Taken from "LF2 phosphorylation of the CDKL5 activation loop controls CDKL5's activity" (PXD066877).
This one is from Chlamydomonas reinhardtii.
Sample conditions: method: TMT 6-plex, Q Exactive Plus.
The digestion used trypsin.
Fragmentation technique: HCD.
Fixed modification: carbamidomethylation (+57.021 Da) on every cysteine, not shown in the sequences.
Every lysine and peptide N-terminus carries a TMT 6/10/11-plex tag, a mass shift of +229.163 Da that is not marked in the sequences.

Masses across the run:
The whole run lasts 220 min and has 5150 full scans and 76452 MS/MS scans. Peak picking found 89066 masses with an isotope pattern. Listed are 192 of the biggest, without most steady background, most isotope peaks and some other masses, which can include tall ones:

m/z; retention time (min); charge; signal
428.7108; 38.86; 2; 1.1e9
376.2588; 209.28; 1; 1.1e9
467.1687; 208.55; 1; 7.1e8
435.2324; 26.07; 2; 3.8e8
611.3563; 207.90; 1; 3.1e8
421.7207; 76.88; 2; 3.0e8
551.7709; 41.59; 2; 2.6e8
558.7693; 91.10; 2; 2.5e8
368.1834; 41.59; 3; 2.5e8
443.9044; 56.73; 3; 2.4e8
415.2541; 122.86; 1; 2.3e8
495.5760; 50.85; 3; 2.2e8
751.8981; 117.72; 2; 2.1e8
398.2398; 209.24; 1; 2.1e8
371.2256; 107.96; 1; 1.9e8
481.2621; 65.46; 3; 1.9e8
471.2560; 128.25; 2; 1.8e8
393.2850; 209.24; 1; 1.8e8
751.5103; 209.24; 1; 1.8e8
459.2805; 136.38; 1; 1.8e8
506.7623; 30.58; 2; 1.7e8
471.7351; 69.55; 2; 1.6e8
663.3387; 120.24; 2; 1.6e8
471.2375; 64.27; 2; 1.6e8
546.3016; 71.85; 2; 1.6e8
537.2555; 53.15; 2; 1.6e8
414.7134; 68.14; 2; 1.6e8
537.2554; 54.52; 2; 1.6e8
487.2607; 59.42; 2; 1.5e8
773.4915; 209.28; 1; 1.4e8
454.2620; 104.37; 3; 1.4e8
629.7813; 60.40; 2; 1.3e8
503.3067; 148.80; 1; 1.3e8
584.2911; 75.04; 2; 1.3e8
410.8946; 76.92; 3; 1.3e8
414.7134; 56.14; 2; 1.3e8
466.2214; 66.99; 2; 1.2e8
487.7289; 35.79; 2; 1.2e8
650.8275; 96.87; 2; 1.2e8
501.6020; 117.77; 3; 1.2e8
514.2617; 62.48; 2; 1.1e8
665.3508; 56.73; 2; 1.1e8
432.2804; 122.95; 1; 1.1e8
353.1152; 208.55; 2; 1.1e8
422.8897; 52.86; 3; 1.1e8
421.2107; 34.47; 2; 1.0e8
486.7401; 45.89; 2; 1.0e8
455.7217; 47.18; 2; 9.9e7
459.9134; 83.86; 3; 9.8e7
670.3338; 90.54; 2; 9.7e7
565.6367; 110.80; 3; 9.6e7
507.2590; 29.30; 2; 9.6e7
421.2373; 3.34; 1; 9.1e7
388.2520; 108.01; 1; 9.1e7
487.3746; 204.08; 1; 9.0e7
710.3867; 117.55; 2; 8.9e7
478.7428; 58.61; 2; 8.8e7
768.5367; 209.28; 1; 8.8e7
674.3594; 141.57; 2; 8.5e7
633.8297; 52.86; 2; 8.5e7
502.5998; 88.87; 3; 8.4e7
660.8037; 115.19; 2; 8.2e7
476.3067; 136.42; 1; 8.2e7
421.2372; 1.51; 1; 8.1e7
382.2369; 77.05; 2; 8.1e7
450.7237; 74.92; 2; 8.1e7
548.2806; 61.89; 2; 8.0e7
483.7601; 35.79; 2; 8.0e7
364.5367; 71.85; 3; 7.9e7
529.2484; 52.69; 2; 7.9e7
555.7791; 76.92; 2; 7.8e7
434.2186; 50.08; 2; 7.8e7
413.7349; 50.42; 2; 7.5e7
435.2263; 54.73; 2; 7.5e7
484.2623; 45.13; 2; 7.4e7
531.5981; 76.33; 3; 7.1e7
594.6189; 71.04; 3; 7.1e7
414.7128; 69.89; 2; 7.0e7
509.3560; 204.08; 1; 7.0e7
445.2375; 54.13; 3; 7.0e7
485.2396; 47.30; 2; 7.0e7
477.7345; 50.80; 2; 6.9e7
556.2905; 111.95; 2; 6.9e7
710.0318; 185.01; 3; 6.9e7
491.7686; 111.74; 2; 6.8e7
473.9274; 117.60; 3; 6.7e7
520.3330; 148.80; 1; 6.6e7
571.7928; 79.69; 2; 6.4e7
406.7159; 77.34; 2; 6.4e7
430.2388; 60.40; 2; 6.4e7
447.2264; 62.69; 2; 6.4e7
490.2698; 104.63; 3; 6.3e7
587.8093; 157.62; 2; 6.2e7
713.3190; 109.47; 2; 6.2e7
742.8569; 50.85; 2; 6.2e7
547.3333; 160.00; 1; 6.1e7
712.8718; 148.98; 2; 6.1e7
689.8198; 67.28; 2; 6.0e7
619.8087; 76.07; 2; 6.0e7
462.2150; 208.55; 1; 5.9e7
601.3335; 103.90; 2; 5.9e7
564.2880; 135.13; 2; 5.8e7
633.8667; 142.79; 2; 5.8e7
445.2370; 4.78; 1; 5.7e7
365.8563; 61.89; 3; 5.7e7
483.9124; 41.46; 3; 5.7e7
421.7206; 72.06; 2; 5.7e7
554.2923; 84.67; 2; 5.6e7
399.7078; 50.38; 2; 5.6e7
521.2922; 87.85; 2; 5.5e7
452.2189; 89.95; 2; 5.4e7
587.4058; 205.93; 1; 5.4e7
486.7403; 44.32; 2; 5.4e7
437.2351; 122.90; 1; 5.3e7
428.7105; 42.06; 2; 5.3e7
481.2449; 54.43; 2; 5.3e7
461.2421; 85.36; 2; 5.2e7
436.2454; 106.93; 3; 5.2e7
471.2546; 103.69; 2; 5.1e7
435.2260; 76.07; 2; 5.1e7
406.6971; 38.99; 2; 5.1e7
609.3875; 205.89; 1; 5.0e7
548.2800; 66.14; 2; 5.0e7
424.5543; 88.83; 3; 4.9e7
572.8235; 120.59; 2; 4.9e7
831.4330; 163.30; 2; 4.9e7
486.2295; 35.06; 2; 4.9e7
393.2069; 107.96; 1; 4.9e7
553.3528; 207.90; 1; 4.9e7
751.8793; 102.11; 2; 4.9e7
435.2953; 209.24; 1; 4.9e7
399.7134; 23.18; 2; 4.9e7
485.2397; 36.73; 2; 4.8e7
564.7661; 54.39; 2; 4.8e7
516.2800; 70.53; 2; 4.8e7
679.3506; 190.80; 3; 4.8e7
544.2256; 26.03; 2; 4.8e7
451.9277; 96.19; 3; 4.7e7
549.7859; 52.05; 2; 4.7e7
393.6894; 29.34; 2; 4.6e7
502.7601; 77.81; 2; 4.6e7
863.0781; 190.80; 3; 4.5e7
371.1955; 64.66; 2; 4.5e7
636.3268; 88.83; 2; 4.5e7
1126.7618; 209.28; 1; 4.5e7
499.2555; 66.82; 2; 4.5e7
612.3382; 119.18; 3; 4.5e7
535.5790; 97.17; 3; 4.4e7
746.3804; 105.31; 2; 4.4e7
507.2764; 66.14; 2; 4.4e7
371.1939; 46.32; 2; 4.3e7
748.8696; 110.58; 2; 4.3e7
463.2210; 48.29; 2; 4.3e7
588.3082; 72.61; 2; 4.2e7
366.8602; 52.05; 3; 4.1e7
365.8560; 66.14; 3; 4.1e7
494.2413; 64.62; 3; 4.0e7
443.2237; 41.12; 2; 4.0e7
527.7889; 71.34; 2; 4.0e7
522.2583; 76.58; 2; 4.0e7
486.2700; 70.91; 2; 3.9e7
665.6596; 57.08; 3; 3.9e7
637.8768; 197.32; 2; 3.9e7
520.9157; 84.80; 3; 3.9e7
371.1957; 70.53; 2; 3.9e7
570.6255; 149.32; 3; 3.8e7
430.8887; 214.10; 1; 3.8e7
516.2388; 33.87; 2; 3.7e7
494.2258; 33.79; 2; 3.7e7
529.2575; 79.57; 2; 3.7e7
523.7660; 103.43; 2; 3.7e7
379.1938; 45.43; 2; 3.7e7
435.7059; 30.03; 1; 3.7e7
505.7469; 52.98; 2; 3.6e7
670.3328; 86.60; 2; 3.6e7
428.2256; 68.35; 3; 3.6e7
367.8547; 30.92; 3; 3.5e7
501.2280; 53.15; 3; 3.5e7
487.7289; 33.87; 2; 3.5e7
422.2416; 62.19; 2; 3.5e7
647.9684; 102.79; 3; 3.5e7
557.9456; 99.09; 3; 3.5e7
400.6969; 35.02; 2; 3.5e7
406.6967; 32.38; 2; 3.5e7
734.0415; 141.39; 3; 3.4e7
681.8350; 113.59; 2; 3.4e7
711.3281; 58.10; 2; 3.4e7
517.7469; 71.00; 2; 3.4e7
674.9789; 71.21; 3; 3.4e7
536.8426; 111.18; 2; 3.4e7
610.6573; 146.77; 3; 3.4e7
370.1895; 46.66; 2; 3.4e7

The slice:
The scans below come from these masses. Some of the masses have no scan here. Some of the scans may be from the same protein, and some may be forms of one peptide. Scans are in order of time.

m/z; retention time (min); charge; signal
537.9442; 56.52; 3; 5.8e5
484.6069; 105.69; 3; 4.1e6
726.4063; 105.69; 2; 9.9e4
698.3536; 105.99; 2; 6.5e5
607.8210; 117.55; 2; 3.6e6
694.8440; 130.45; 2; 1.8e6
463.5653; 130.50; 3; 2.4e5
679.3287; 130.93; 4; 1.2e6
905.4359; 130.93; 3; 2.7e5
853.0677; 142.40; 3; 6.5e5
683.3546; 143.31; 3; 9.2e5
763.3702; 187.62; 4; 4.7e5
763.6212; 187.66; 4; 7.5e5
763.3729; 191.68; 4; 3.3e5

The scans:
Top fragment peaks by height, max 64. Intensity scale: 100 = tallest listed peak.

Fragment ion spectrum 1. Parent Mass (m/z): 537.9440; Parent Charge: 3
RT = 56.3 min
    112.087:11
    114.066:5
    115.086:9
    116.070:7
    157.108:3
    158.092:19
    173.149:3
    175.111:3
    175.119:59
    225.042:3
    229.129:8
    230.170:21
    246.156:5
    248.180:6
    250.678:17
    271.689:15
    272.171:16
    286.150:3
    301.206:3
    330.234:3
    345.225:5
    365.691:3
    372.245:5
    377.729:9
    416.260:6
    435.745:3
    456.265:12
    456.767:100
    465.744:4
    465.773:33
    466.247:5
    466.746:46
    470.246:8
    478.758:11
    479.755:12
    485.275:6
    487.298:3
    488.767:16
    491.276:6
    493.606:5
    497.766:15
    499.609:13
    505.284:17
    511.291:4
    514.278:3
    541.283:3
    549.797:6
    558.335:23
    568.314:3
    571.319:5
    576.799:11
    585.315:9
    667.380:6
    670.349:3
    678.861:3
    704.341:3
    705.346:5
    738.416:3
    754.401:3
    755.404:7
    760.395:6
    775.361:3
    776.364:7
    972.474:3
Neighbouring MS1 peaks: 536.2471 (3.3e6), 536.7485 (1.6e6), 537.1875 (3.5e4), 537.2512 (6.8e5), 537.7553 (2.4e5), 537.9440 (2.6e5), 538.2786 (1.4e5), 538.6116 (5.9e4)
Labelled peaks:
175.119: y1+
246.156: y2+
345.225: y3+
416.260: y4+
487.298: y5+
558.335: y6+
760.395: y8+
271.689: b2++
157.108: y1-H2O+
158.092: y1-NH3+
229.129: y2-NH3+
972.474: y10-H3PO4+
377.729: b4-H3PO4++
478.758: b6-H3PO4++
514.278: b7-H3PO4++
549.797: b8-H3PO4++
585.315: b9-H3PO4++
505.284: prec-H3PO4+++
112.087: Imm-R-NH3
230.170: tag ion
Rank 1: RRET[Phospho]SDAAAVAR
Match confidence: almost certain, 98%
From: PF6 protein (CHLRE_10g434400v5, Q9ATK5)

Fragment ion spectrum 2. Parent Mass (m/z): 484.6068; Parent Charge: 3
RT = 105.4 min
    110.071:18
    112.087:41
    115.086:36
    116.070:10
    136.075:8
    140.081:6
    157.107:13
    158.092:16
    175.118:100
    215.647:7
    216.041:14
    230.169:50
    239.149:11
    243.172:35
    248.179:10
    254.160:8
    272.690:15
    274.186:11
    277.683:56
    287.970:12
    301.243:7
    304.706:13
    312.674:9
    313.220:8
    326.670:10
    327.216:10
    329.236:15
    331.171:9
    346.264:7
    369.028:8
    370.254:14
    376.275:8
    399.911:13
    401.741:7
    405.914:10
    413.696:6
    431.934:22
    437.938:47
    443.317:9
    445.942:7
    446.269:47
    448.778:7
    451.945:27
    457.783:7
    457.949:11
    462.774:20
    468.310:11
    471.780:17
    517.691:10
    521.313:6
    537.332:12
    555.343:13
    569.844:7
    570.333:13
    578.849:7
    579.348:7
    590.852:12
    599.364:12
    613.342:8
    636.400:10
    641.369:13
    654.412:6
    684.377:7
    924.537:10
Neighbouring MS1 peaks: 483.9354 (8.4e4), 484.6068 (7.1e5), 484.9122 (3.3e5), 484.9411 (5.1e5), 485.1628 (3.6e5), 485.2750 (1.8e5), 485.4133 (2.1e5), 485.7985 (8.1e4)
Labelled peaks:
175.118: y1+
215.647: y3++
329.236: b1+
243.172: b2++
326.670: b3++
157.107: y1-H2O+
158.092: y1-NH3+
613.342: y5-NH3+
684.377: y6-NH3+
468.310: b2-NH3+
277.683: b3-H3PO4++
327.216: b4-H3PO4++
924.537: b7-H3PO4+
462.774: b7-H3PO4++
301.243: a1+
451.945: prec-H3PO4+++
112.087: Imm-R-NH3
230.169: tag ion
Rank 1: VRS[Phospho]VAAEVRR
Match confidence: almost certain, 99%
From: PF6 protein (CHLRE_10g434400v5, Q9ATK5)

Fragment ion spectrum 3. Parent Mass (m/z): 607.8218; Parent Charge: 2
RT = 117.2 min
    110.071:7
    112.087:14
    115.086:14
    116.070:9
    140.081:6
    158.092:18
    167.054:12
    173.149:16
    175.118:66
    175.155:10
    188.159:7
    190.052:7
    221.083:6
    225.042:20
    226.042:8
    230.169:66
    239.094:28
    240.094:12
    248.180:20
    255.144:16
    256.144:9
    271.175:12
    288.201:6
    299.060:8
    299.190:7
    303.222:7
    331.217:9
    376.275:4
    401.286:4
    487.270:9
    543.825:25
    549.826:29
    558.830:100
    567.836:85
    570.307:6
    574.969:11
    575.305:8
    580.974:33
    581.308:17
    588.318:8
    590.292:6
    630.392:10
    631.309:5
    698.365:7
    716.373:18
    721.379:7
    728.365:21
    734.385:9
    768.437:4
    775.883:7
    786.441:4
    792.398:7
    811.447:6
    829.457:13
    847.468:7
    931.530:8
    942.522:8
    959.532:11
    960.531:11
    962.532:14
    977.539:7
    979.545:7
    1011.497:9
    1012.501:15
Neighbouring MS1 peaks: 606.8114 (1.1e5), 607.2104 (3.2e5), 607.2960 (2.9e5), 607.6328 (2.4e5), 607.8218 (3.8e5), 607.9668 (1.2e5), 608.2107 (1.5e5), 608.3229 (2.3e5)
Labelled peaks:
175.118: y1+
288.201: y2+
401.286: y3+
630.392: y5+
331.217: b1+
158.092: y1-NH3+
271.175: y2-NH3+
786.441: y7-H3PO4+
487.270: b3-H3PO4+
588.318: b4-H3PO4+
716.373: b5-H3PO4+
829.457: b6-H3PO4+
303.222: a1+
558.830: prec-H3PO4++
112.087: Imm-R-NH3
230.169: tag ion
Rank 1: TSS[Phospho]TQLIR
Match confidence: about even, 55%
Other possibilities: TS[Phospho]STQLIR (about even, 40%)
From: PF6 protein (CHLRE_10g434400v5, Q9ATK5)

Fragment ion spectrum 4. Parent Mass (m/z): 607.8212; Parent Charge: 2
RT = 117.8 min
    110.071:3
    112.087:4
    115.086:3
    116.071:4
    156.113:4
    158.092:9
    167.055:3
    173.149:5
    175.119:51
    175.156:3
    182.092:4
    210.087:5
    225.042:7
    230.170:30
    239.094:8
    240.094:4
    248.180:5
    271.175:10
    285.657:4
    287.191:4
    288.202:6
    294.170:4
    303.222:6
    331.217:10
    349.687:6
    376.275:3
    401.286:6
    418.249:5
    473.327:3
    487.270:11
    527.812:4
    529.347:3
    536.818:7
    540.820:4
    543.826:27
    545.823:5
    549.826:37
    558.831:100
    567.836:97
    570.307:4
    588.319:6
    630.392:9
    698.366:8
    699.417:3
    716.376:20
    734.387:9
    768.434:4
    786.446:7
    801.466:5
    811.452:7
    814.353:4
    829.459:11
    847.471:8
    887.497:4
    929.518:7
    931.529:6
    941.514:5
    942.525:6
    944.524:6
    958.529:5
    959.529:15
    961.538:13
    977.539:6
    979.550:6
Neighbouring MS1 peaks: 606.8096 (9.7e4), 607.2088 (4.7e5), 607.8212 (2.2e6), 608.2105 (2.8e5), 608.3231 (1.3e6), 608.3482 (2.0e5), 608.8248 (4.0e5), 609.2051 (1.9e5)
Labelled peaks:
175.119: y1+
288.202: y2+
401.286: y3+
529.347: y4+
630.392: y5+
331.217: b1+
418.249: b2+
814.353: b5+
158.092: y1-NH3+
271.175: y2-NH3+
699.417: y6-H3PO4+
786.446: y7-H3PO4+
487.270: b3-H3PO4+
588.319: b4-H3PO4+
716.376: b5-H3PO4+
829.459: b6-H3PO4+
303.222: a1+
558.831: prec-H3PO4++
112.087: Imm-R-NH3
230.170: tag ion
Rank 1: TSS[Phospho]TQLIR
Match confidence: highly likely, 95%
From: PF6 protein (CHLRE_10g434400v5, Q9ATK5)

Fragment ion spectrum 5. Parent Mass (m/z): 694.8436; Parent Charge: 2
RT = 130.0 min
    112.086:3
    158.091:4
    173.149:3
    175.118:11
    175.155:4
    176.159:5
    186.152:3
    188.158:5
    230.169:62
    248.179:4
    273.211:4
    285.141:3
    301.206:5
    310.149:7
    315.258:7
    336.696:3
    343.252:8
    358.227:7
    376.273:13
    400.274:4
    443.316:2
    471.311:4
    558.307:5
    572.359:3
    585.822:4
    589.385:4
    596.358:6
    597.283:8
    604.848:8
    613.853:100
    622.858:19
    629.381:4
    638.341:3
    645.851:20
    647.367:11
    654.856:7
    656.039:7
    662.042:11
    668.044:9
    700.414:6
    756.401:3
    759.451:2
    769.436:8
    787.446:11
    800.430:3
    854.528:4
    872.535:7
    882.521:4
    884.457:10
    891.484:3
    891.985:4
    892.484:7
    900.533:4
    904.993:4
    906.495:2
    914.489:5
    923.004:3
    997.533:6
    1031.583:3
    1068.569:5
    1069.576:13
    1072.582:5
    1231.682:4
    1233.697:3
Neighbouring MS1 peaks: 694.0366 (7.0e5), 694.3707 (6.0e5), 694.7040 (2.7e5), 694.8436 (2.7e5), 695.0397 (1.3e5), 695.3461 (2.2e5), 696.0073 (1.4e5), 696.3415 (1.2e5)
Labelled peaks:
175.118: y1+
343.252: b1+
400.274: b2+
471.311: b3+
572.359: b4+
629.381: b5+
700.414: b6+
787.446: b7+
900.533: b8+
158.091: y1-NH3+
769.436: b7-H2O+
882.521: b8-H2O+
315.258: a1+
443.316: a3+
759.451: a7+
872.535: a8+
645.851: prec-H3PO4++
112.086: Imm-R-NH3
230.169: tag ion
Rank 1: LGATGASIM[Oxidation]S[Phospho]R
Match confidence: highly likely, 95%
From: PF6 protein (CHLRE_10g434400v5, Q9ATK5)

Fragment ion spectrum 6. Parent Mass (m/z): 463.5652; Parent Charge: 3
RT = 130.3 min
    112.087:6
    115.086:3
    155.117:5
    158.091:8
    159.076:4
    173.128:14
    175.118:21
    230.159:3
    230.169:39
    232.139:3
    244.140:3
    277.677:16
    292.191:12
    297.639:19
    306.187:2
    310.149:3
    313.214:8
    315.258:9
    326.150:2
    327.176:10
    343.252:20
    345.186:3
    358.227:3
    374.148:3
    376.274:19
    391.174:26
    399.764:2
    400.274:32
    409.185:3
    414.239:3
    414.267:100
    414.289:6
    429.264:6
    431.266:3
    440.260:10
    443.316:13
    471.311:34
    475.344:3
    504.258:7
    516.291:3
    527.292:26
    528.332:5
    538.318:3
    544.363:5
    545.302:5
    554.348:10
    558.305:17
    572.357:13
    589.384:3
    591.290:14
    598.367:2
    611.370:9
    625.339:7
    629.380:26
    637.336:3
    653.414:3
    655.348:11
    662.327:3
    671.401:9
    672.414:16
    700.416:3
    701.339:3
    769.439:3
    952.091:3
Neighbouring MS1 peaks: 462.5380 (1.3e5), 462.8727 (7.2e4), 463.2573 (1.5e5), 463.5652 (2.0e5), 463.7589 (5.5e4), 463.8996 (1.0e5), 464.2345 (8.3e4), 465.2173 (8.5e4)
The same neutral mass as scan 5, in a different charge state and at about the same time. Shared peaks include that scan's b1+, b2+, b3+, b4+, b5+, b6+ and y1+.
Labelled peaks:
175.118: y1+
343.252: b1+
400.274: b2+
471.311: b3+
572.357: b4+
629.380: b5+
700.416: b6+
158.091: y1-NH3+
244.140: y2-H3PO4+
391.174: y3-H3PO4+
504.258: y4-H3PO4+
591.290: y5-H3PO4+
662.327: y6-H3PO4+
554.348: b4-H2O+
611.370: b5-H2O+
769.439: b7-H2O+
315.258: a1+
443.316: a3+
544.363: a4+
112.087: Imm-R-NH3
230.169: tag ion
Rank 1: LGATGASIM[Oxidation]S[Phospho]R
Match confidence: highly likely, 95%
From: PF6 protein (CHLRE_10g434400v5, Q9ATK5)

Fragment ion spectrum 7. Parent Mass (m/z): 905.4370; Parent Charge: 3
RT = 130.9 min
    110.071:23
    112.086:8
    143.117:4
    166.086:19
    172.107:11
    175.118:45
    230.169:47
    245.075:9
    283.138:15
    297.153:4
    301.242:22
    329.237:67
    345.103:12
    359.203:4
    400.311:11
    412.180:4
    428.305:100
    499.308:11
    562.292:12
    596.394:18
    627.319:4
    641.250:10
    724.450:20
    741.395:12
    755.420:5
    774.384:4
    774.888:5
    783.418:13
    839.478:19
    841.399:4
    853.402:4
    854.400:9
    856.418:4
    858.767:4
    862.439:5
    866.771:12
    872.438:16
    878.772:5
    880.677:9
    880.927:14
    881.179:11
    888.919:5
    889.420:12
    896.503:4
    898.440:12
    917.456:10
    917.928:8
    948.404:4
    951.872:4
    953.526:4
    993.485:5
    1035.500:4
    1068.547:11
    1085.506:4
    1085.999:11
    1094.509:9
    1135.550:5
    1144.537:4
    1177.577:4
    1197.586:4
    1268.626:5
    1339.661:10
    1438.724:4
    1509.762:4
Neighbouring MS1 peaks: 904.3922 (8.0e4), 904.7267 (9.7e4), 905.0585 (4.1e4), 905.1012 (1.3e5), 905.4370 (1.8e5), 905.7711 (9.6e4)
Labelled peaks:
175.118: y1+
499.308: y4+
329.237: b1+
428.305: b2+
596.394: b4+
724.450: b5+
839.478: b6+
896.503: b7+
953.526: b8+
1068.547: b9+
1197.586: b10+
1268.626: b11+
1339.661: b12+
1438.724: b13+
1509.762: b14+
783.418: y8-H3PO4+
898.440: y9-H3PO4+
1035.500: y10-H3PO4+
1177.577: y12-H3PO4+
774.384: y16-H3PO4++
888.919: y19-H3PO4++
1094.509: y23-H3PO4++
301.242: a1+
400.311: a2+
872.438: prec-H3PO4+++
245.075: DE internal
297.153: PAQ internal
345.103: DGGD internal
412.180: PAQD internal
110.071: Imm-H
112.086: Imm-R-NH3
230.169: tag ion
774.888: y16-H3PO4++ M+1
889.420: y19-H3PO4++ M+1
Rank 1: VVPAQDGGDEAAVAAHDAGSS[Phospho]PARR at M+1
Match confidence: more likely than not, 75%
Other possibilities: VVPAQDGGDEAAVAAHDAGS[Phospho]SPARR at M+1 (less likely, 20%)
From: PF6 protein (CHLRE_10g434400v5, Q9ATK5)

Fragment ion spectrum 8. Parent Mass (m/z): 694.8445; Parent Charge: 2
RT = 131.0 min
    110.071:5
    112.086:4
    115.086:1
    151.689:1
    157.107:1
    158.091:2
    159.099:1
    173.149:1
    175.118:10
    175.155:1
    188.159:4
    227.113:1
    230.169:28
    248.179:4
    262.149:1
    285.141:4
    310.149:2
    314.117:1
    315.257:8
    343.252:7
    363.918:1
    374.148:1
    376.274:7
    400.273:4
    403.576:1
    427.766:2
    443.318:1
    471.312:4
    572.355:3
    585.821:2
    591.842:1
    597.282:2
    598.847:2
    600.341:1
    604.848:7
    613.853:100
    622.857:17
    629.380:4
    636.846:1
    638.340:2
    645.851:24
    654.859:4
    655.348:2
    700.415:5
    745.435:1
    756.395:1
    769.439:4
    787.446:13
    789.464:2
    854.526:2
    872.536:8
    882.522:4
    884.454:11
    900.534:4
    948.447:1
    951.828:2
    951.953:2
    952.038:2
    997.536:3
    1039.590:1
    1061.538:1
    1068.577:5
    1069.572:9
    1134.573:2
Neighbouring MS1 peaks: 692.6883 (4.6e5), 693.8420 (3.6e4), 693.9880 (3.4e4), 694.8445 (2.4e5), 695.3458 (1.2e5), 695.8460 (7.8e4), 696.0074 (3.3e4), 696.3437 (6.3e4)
Labelled peaks:
175.118: y1+
262.149: y2+
343.252: b1+
400.273: b2+
471.312: b3+
572.355: b4+
629.380: b5+
700.415: b6+
157.107: y1-H2O+
158.091: y1-NH3+
948.447: y10-H3PO4+
769.439: b7-H3PO4+
882.522: b8-H3PO4+
315.257: a1+
443.318: a3+
645.851: prec-H3PO4++
112.086: Imm-R-NH3
230.169: tag ion
Rank 1: LGATGAS[Phospho]IM[Oxidation]SR
Match confidence: about even, 50%
Other possibilities: LGATGASIM[Oxidation]S[Phospho]R (about even, 50%)
From: PF6 protein (CHLRE_10g434400v5, Q9ATK5)

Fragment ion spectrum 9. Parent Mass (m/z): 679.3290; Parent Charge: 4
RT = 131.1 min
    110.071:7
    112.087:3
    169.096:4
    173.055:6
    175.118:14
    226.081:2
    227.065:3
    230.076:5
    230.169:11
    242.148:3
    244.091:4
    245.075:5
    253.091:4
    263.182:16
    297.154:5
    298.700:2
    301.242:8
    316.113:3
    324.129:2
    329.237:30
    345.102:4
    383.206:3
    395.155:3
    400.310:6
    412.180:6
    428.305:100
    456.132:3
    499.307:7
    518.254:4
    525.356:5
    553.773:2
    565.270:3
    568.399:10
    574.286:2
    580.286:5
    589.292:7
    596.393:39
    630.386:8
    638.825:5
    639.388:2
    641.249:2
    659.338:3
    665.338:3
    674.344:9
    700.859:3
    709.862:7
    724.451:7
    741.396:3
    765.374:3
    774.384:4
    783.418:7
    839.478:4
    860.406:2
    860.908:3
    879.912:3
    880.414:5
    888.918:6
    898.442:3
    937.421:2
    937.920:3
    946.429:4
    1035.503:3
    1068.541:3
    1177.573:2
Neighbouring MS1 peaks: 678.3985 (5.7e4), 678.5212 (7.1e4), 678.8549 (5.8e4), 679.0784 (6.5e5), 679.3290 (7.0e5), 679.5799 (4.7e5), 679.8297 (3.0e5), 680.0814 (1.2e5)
Labelled peaks:
175.118: y1+
499.307: y4+
329.237: b1+
428.305: b2+
525.356: b3+
596.393: b4+
724.451: b5+
839.478: b6+
1068.541: b9+
783.418: y8-H3PO4+
898.442: y9-H3PO4+
1035.503: y10-H3PO4+
518.254: y10-H3PO4++
553.773: y11-H3PO4++
1177.573: y12-H3PO4+
589.292: y12-H3PO4++
638.825: y13-H3PO4++
674.344: y14-H3PO4++
709.862: y15-H3PO4++
774.384: y16-H3PO4++
860.406: y18-H3PO4++
888.918: y19-H3PO4++
946.429: y20-H3PO4++
301.242: a1+
400.310: a2+
568.399: a4+
169.096: PA internal
173.055: DG internal
227.065: DE-H2O internal
230.076: DGG internal
242.148: AAV internal
244.091: QD internal
245.075: DE internal
253.091: HD internal
297.154: PAQ internal
316.113: DEA internal
324.129: AHD internal
345.102: DGGD internal
412.180: PAQD internal
110.071: Imm-H
112.087: Imm-R-NH3
230.169: tag ion
860.908: y18-H3PO4++ M+1
Rank 1: VVPAQDGGDEAAVAAHDAGSS[Phospho]PARR at M+1
Match confidence: more likely than not, 80%
Other possibilities: VVPAQDGGDEAAVAAHDAGS[Phospho]SPARR at M+1 (less likely, 20%)
From: PF6 protein (CHLRE_10g434400v5, Q9ATK5)

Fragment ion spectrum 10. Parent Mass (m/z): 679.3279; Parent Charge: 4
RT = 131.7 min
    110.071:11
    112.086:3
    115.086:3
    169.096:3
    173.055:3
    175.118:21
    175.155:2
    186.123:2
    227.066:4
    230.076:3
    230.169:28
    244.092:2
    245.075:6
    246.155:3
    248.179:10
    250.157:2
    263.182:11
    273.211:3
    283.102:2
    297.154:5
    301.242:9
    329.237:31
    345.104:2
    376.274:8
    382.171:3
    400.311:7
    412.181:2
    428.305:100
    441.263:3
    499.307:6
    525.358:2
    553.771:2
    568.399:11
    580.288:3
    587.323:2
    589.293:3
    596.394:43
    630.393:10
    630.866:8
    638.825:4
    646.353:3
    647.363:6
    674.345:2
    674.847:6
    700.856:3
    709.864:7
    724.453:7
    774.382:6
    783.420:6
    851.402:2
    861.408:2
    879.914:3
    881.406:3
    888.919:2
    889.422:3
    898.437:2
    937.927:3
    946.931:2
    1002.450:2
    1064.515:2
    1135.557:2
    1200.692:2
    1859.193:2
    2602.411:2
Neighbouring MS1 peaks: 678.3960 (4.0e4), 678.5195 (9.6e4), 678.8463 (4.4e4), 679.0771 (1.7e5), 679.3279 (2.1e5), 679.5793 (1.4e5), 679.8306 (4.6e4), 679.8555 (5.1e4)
Labelled peaks:
175.118: y1+
499.307: y4+
250.157: y4++
329.237: b1+
428.305: b2+
525.358: b3+
596.394: b4+
724.453: b5+
783.420: y8-H3PO4+
898.437: y9-H3PO4+
553.771: y11-H3PO4++
589.293: y12-H3PO4++
638.825: y13-H3PO4++
674.345: y14-H3PO4++
709.864: y15-H3PO4++
774.382: y16-H3PO4++
888.919: y19-H3PO4++
301.242: a1+
400.311: a2+
568.399: a4+
169.096: PA internal
173.055: DG internal
227.066: DE-H2O internal
230.076: DGG internal
244.092: QD internal
245.075: DE internal
297.154: PAQ internal
345.104: DGGD internal
412.181: PAQD internal
110.071: Imm-H
112.086: Imm-R-NH3
230.169: tag ion
674.847: y14-H3PO4++ M+1
889.422: y19-H3PO4++ M+1
Rank 1: VVPAQDGGDEAAVAAHDAGSS[Phospho]PARR at M+1
Match confidence: highly likely, 85%
Other possibilities: VVPAQDGGDEAAVAAHDAGS[Phospho]SPARR at M+1 (less likely, 15%)
From: PF6 protein (CHLRE_10g434400v5, Q9ATK5)

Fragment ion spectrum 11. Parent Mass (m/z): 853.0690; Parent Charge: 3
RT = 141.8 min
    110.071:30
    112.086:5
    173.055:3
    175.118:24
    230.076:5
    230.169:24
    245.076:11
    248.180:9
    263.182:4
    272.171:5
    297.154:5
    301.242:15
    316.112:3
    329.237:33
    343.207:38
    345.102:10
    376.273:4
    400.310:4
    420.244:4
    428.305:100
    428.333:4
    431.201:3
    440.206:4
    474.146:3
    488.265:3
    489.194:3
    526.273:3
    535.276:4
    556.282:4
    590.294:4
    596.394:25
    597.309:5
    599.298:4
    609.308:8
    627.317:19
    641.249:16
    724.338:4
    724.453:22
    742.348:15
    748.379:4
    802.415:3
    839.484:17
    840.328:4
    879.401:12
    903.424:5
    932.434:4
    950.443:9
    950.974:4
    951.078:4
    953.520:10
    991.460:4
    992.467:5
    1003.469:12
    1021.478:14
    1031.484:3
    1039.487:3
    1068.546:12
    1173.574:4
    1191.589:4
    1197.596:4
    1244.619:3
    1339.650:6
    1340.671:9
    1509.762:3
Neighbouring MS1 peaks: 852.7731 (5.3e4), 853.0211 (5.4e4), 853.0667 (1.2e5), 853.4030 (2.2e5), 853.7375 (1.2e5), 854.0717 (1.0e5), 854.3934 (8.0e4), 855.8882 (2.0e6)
Labelled peaks:
175.118: y1+
343.207: y3+
840.328: y8+
489.194: y9++
329.237: b1+
428.305: b2+
596.394: b4+
724.453: b5+
839.484: b6+
953.520: b8+
1068.546: b9+
1197.596: b10+
1339.650: b12+
1509.762: b14+
556.282: y6-H3PO4+
627.317: y7-H3PO4+
742.348: y8-H3PO4+
879.401: y9-H3PO4+
440.206: y9-H3PO4++
950.443: y10-H3PO4+
1021.478: y11-H3PO4+
1191.589: y13-H3PO4+
301.242: a1+
400.310: a2+
173.055: DG internal
230.076: DGG internal
245.076: DE internal
297.154: PAQ internal
316.112: DEA internal
345.102: DGGD internal
110.071: Imm-H
112.086: Imm-R-NH3
230.169: tag ion
Rank 1: VVPAQDGGDEAAVAAHDAGSS[Phospho]PAR
Match confidence: highly likely, 95%
Other possibilities: VVPAQDGGDEAAVAAHDAGS[Phospho]SPAR (less likely, 5%)
From: PF6 protein (CHLRE_10g434400v5, Q9ATK5)

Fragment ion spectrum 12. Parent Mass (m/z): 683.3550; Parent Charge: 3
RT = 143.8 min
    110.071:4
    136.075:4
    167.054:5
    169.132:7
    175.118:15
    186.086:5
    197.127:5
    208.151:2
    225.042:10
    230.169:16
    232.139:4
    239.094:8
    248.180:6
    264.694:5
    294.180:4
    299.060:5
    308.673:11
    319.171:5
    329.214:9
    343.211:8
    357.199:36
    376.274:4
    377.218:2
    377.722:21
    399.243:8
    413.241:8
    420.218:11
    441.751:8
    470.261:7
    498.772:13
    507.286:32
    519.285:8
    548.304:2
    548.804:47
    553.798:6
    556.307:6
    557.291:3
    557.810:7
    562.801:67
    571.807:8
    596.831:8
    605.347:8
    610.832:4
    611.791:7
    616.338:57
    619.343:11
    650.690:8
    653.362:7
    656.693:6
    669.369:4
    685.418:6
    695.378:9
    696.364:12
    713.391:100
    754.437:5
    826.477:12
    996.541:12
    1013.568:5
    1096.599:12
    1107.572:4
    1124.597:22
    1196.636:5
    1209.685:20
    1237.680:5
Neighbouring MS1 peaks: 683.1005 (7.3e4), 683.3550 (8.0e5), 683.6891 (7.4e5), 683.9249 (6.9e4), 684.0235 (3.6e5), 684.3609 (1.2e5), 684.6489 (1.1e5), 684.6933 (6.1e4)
Labelled peaks:
175.118: y1+
232.139: y2+
319.171: y3+
420.218: y4+
519.285: y5+
616.338: y6+
308.673: y6++
713.391: y7+
357.199: y7++
826.477: y8+
1196.636: y13+
685.418: b4+
343.211: b4++
611.791: b10++
695.378: y7-H2O+
696.364: y7-NH3+
754.437: b5-H3PO4+
377.722: b5-H3PO4++
413.241: b6-H3PO4++
441.751: b7-H3PO4++
470.261: b8-H3PO4++
996.541: b9-H3PO4+
498.772: b9-H3PO4++
1124.597: b10-H3PO4+
562.801: b10-H3PO4++
1237.680: b11-H3PO4+
619.343: b11-H3PO4++
650.690: prec-H3PO4+++
169.132: PV-CO internal
186.086: GQ internal
197.127: PV internal
294.180: PPV internal
230.169: tag ion
Rank 1: RGLES[Phospho]AGGGQLPPVTSGR
Match confidence: almost certain, 99%
From: PF6 protein (CHLRE_10g434400v5, Q9ATK5)

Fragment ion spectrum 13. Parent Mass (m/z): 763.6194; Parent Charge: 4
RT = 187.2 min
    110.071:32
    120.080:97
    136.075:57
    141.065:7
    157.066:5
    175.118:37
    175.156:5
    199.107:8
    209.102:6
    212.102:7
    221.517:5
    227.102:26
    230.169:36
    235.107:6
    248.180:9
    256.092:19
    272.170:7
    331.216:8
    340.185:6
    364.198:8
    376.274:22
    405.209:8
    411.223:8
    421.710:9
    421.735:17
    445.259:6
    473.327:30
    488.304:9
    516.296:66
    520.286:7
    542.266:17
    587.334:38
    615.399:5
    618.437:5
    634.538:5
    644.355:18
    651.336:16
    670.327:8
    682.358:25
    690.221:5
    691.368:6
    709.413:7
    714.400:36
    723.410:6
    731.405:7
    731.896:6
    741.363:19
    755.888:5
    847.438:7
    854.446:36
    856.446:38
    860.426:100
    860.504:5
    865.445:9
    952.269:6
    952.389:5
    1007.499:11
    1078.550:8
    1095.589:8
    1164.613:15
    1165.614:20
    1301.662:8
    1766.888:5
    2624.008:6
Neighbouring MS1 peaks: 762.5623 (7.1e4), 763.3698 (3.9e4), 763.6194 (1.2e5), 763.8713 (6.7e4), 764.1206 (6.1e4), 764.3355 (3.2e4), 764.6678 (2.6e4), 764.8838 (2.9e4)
Labelled peaks:
175.118: y1+
405.209: y3+
542.266: y4+
670.327: y5+
741.363: y6+
854.446: y7+
1095.589: y9+
331.216: b1+
445.259: b3+
516.296: b4+
587.334: b5+
644.355: b6+
860.426: b8+
1007.499: b9+
1164.613: y10-H3PO4+
1301.662: y11-H3PO4+
651.336: y11-H3PO4++
856.446: y15-H3PO4++
488.304: a4+
199.107: PE-CO internal
209.102: AH internal
227.102: PE internal
235.107: AY internal
340.185: PEL internal
411.223: PELA internal
110.071: Imm-H
120.080: Imm-F
136.075: Imm-Y
230.169: tag ion
1165.614: y10-H3PO4+ M+1
Rank 1: TGGAAGTDFAYPELAHS[Phospho]QILAQHTER at M+1
Match confidence: almost certain, 99%
From: PF6 protein (CHLRE_10g434400v5, Q9ATK5)

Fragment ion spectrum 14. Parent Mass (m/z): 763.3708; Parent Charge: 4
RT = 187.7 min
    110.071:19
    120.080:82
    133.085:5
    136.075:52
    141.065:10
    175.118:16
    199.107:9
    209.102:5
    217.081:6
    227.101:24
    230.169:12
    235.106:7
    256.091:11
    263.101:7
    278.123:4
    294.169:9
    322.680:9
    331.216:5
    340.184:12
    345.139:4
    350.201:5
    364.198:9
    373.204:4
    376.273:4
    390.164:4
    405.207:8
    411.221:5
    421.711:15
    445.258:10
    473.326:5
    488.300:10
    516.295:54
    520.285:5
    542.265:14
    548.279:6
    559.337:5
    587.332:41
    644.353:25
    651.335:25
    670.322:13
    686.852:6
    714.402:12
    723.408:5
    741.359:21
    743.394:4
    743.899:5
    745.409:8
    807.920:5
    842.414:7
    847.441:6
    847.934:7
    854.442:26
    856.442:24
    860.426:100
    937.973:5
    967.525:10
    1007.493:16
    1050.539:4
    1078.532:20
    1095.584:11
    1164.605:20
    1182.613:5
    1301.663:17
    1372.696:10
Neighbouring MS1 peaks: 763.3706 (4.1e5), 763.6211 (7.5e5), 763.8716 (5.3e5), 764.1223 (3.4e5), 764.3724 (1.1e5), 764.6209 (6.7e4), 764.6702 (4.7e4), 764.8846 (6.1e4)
Labelled peaks:
175.118: y1+
405.207: y3+
542.265: y4+
670.322: y5+
741.359: y6+
854.442: y7+
967.525: y8+
1095.584: y9+
331.216: b1+
445.258: b3+
516.295: b4+
587.332: b5+
644.353: b6+
860.426: b8+
1007.493: b9+
1078.532: b10+
1164.605: y10-H3PO4+
1301.663: y11-H3PO4+
651.335: y11-H3PO4++
1372.696: y12-H3PO4+
686.852: y12-H3PO4++
743.394: y13-H3PO4++
807.920: y14-H3PO4++
856.442: y15-H3PO4++
937.973: y16-H3PO4++
842.414: b8-H2O+
488.300: a4+
559.337: a5+
1050.539: a10+
199.107: PE-CO internal
209.102: AH internal
217.081: TD internal
227.101: PE internal
235.106: AY internal
263.101: DF internal
340.184: PEL internal
345.139: AGTD internal
390.164: YPE internal
411.221: PELA internal
548.279: PELAH internal
110.071: Imm-H
120.080: Imm-F
136.075: Imm-Y
230.169: tag ion
743.899: y13-H3PO4++ M+1
Rank 1: TGGAAGTDFAYPELAHS[Phospho]QILAQHTER
Match confidence: almost certain, 99%
From: PF6 protein (CHLRE_10g434400v5, Q9ATK5)

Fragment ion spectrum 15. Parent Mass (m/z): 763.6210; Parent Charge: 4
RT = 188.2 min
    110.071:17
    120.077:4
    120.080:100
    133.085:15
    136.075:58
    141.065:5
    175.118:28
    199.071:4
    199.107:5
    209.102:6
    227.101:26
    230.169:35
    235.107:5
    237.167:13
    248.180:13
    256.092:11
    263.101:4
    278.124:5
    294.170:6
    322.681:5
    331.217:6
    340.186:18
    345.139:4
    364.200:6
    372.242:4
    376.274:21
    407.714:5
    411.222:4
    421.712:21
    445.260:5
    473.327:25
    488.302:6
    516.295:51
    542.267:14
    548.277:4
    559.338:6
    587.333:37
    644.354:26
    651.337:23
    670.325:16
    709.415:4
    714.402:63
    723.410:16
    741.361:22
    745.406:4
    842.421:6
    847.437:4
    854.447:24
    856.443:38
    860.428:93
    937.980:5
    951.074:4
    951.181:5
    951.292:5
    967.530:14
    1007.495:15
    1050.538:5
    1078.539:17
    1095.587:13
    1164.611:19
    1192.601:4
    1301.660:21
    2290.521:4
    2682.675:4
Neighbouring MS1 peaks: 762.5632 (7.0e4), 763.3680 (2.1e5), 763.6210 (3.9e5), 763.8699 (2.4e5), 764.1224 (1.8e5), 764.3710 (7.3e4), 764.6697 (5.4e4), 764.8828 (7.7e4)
Labelled peaks:
175.118: y1+
542.267: y4+
670.325: y5+
741.361: y6+
854.447: y7+
967.530: y8+
1095.587: y9+
331.217: b1+
445.260: b3+
516.295: b4+
587.333: b5+
644.354: b6+
745.406: b7+
860.428: b8+
1007.495: b9+
1078.539: b10+
1164.611: y10-H3PO4+
1301.660: y11-H3PO4+
651.337: y11-H3PO4++
856.443: y15-H3PO4++
937.980: y16-H3PO4++
842.421: b8-H2O+
488.302: a4+
559.338: a5+
1050.538: a10+
199.107: PE-CO internal
209.102: AH internal
227.101: PE internal
235.107: AY internal
263.101: DF internal
340.186: PEL internal
345.139: AGTD internal
411.222: PELA internal
548.277: PELAH internal
110.071: Imm-H
120.080: Imm-F
136.075: Imm-Y
230.169: tag ion
Rank 1: TGGAAGTDFAYPELAHS[Phospho]QILAQHTER at M+1
Match confidence: almost certain, 99%
From: PF6 protein (CHLRE_10g434400v5, Q9ATK5)

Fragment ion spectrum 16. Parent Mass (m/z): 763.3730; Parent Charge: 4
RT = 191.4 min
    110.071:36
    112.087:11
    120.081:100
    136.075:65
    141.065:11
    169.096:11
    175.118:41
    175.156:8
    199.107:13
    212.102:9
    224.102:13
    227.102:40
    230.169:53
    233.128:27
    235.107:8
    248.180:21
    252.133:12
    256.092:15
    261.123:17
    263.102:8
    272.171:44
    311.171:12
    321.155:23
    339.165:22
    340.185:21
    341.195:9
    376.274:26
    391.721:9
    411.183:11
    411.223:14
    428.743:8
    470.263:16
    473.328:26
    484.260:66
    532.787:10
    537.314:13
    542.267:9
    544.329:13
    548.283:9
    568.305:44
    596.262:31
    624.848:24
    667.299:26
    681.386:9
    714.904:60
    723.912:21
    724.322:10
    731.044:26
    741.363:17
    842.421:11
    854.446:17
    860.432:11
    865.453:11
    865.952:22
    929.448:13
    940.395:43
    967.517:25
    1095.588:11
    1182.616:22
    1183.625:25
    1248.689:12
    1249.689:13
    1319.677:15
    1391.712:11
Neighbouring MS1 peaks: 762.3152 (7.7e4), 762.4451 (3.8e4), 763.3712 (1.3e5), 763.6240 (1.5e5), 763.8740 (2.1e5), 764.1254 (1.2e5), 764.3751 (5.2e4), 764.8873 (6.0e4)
Same precursor as scan 14, but 4 min later. A modification may sit on another residue here, which would move the fragments between the two sites. The peaks in common include that scan's y1+, y4+, y6+, y7+ and y9+.
Labelled peaks:
175.118: y1+
542.267: y4+
741.363: y6+
854.446: y7+
1095.588: y9+
1182.616: y10+
1319.677: y11+
865.453: y15++
411.183: b1+
596.262: b4+
667.299: b5+
724.322: b6+
940.395: b8+
842.421: b8-H3PO4+
929.448: b17-H3PO4++
340.185: PEL internal
411.223: PELA internal
548.283: PELAH internal
110.071: Imm-H
112.087: Imm-R-NH3
120.081: Imm-F
136.075: Imm-Y
230.169: tag ion
865.952: y15++ M+1
1183.625: y10+ M+1
Rank 1: T[Phospho]GGAAGTDFAYPELAHSQILAQHTER
Match confidence: almost certain, 99%
From: PF6 protein (CHLRE_10g434400v5, Q9ATK5)

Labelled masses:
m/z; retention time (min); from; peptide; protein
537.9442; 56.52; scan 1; RRET[Phospho]SDAAAVAR; PF6 protein (Q9ATK5)
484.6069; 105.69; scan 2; VRS[Phospho]VAAEVRR; PF6 protein (Q9ATK5)
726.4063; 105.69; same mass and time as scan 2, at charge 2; VRS[Phospho]VAAEVRR; PF6 protein (Q9ATK5)
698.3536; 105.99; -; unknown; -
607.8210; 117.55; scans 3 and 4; TSS[Phospho]TQLIR; PF6 protein (Q9ATK5)
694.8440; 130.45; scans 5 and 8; LGATGASIM[Oxidation]S[Phospho]R; PF6 protein (Q9ATK5)
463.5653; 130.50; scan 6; LGATGASIM[Oxidation]S[Phospho]R; PF6 protein (Q9ATK5)
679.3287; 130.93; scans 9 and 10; VVPAQDGGDEAAVAAHDAGSS[Phospho]PARR at M+1 (site uncertain); PF6 protein (Q9ATK5)
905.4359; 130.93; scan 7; VVPAQDGGDEAAVAAHDAGSS[Phospho]PARR at M+1 (site uncertain); PF6 protein (Q9ATK5)
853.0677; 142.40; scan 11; VVPAQDGGDEAAVAAHDAGSS[Phospho]PAR (site uncertain); PF6 protein (Q9ATK5)
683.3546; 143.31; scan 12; RGLES[Phospho]AGGGQLPPVTSGR; PF6 protein (Q9ATK5)
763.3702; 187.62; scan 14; TGGAAGTDFAYPELAHS[Phospho]QILAQHTER; PF6 protein (Q9ATK5)
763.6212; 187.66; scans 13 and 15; TGGAAGTDFAYPELAHS[Phospho]QILAQHTER at M+1; PF6 protein (Q9ATK5)
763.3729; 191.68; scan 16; T[Phospho]GGAAGTDFAYPELAHSQILAQHTER; PF6 protein (Q9ATK5)

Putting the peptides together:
- Scans 1, 2, 3, 4, 5, 6, 7, 8, 9, 10, 11, 12, 13, 14, 15 and 16: 8 peptides of PF6 protein (CHLRE_10g434400v5, Q9ATK5). These scans cover residues 1849-1870, 1991-2027, 2082-2089 and 2191-2232 of its 2301 residues.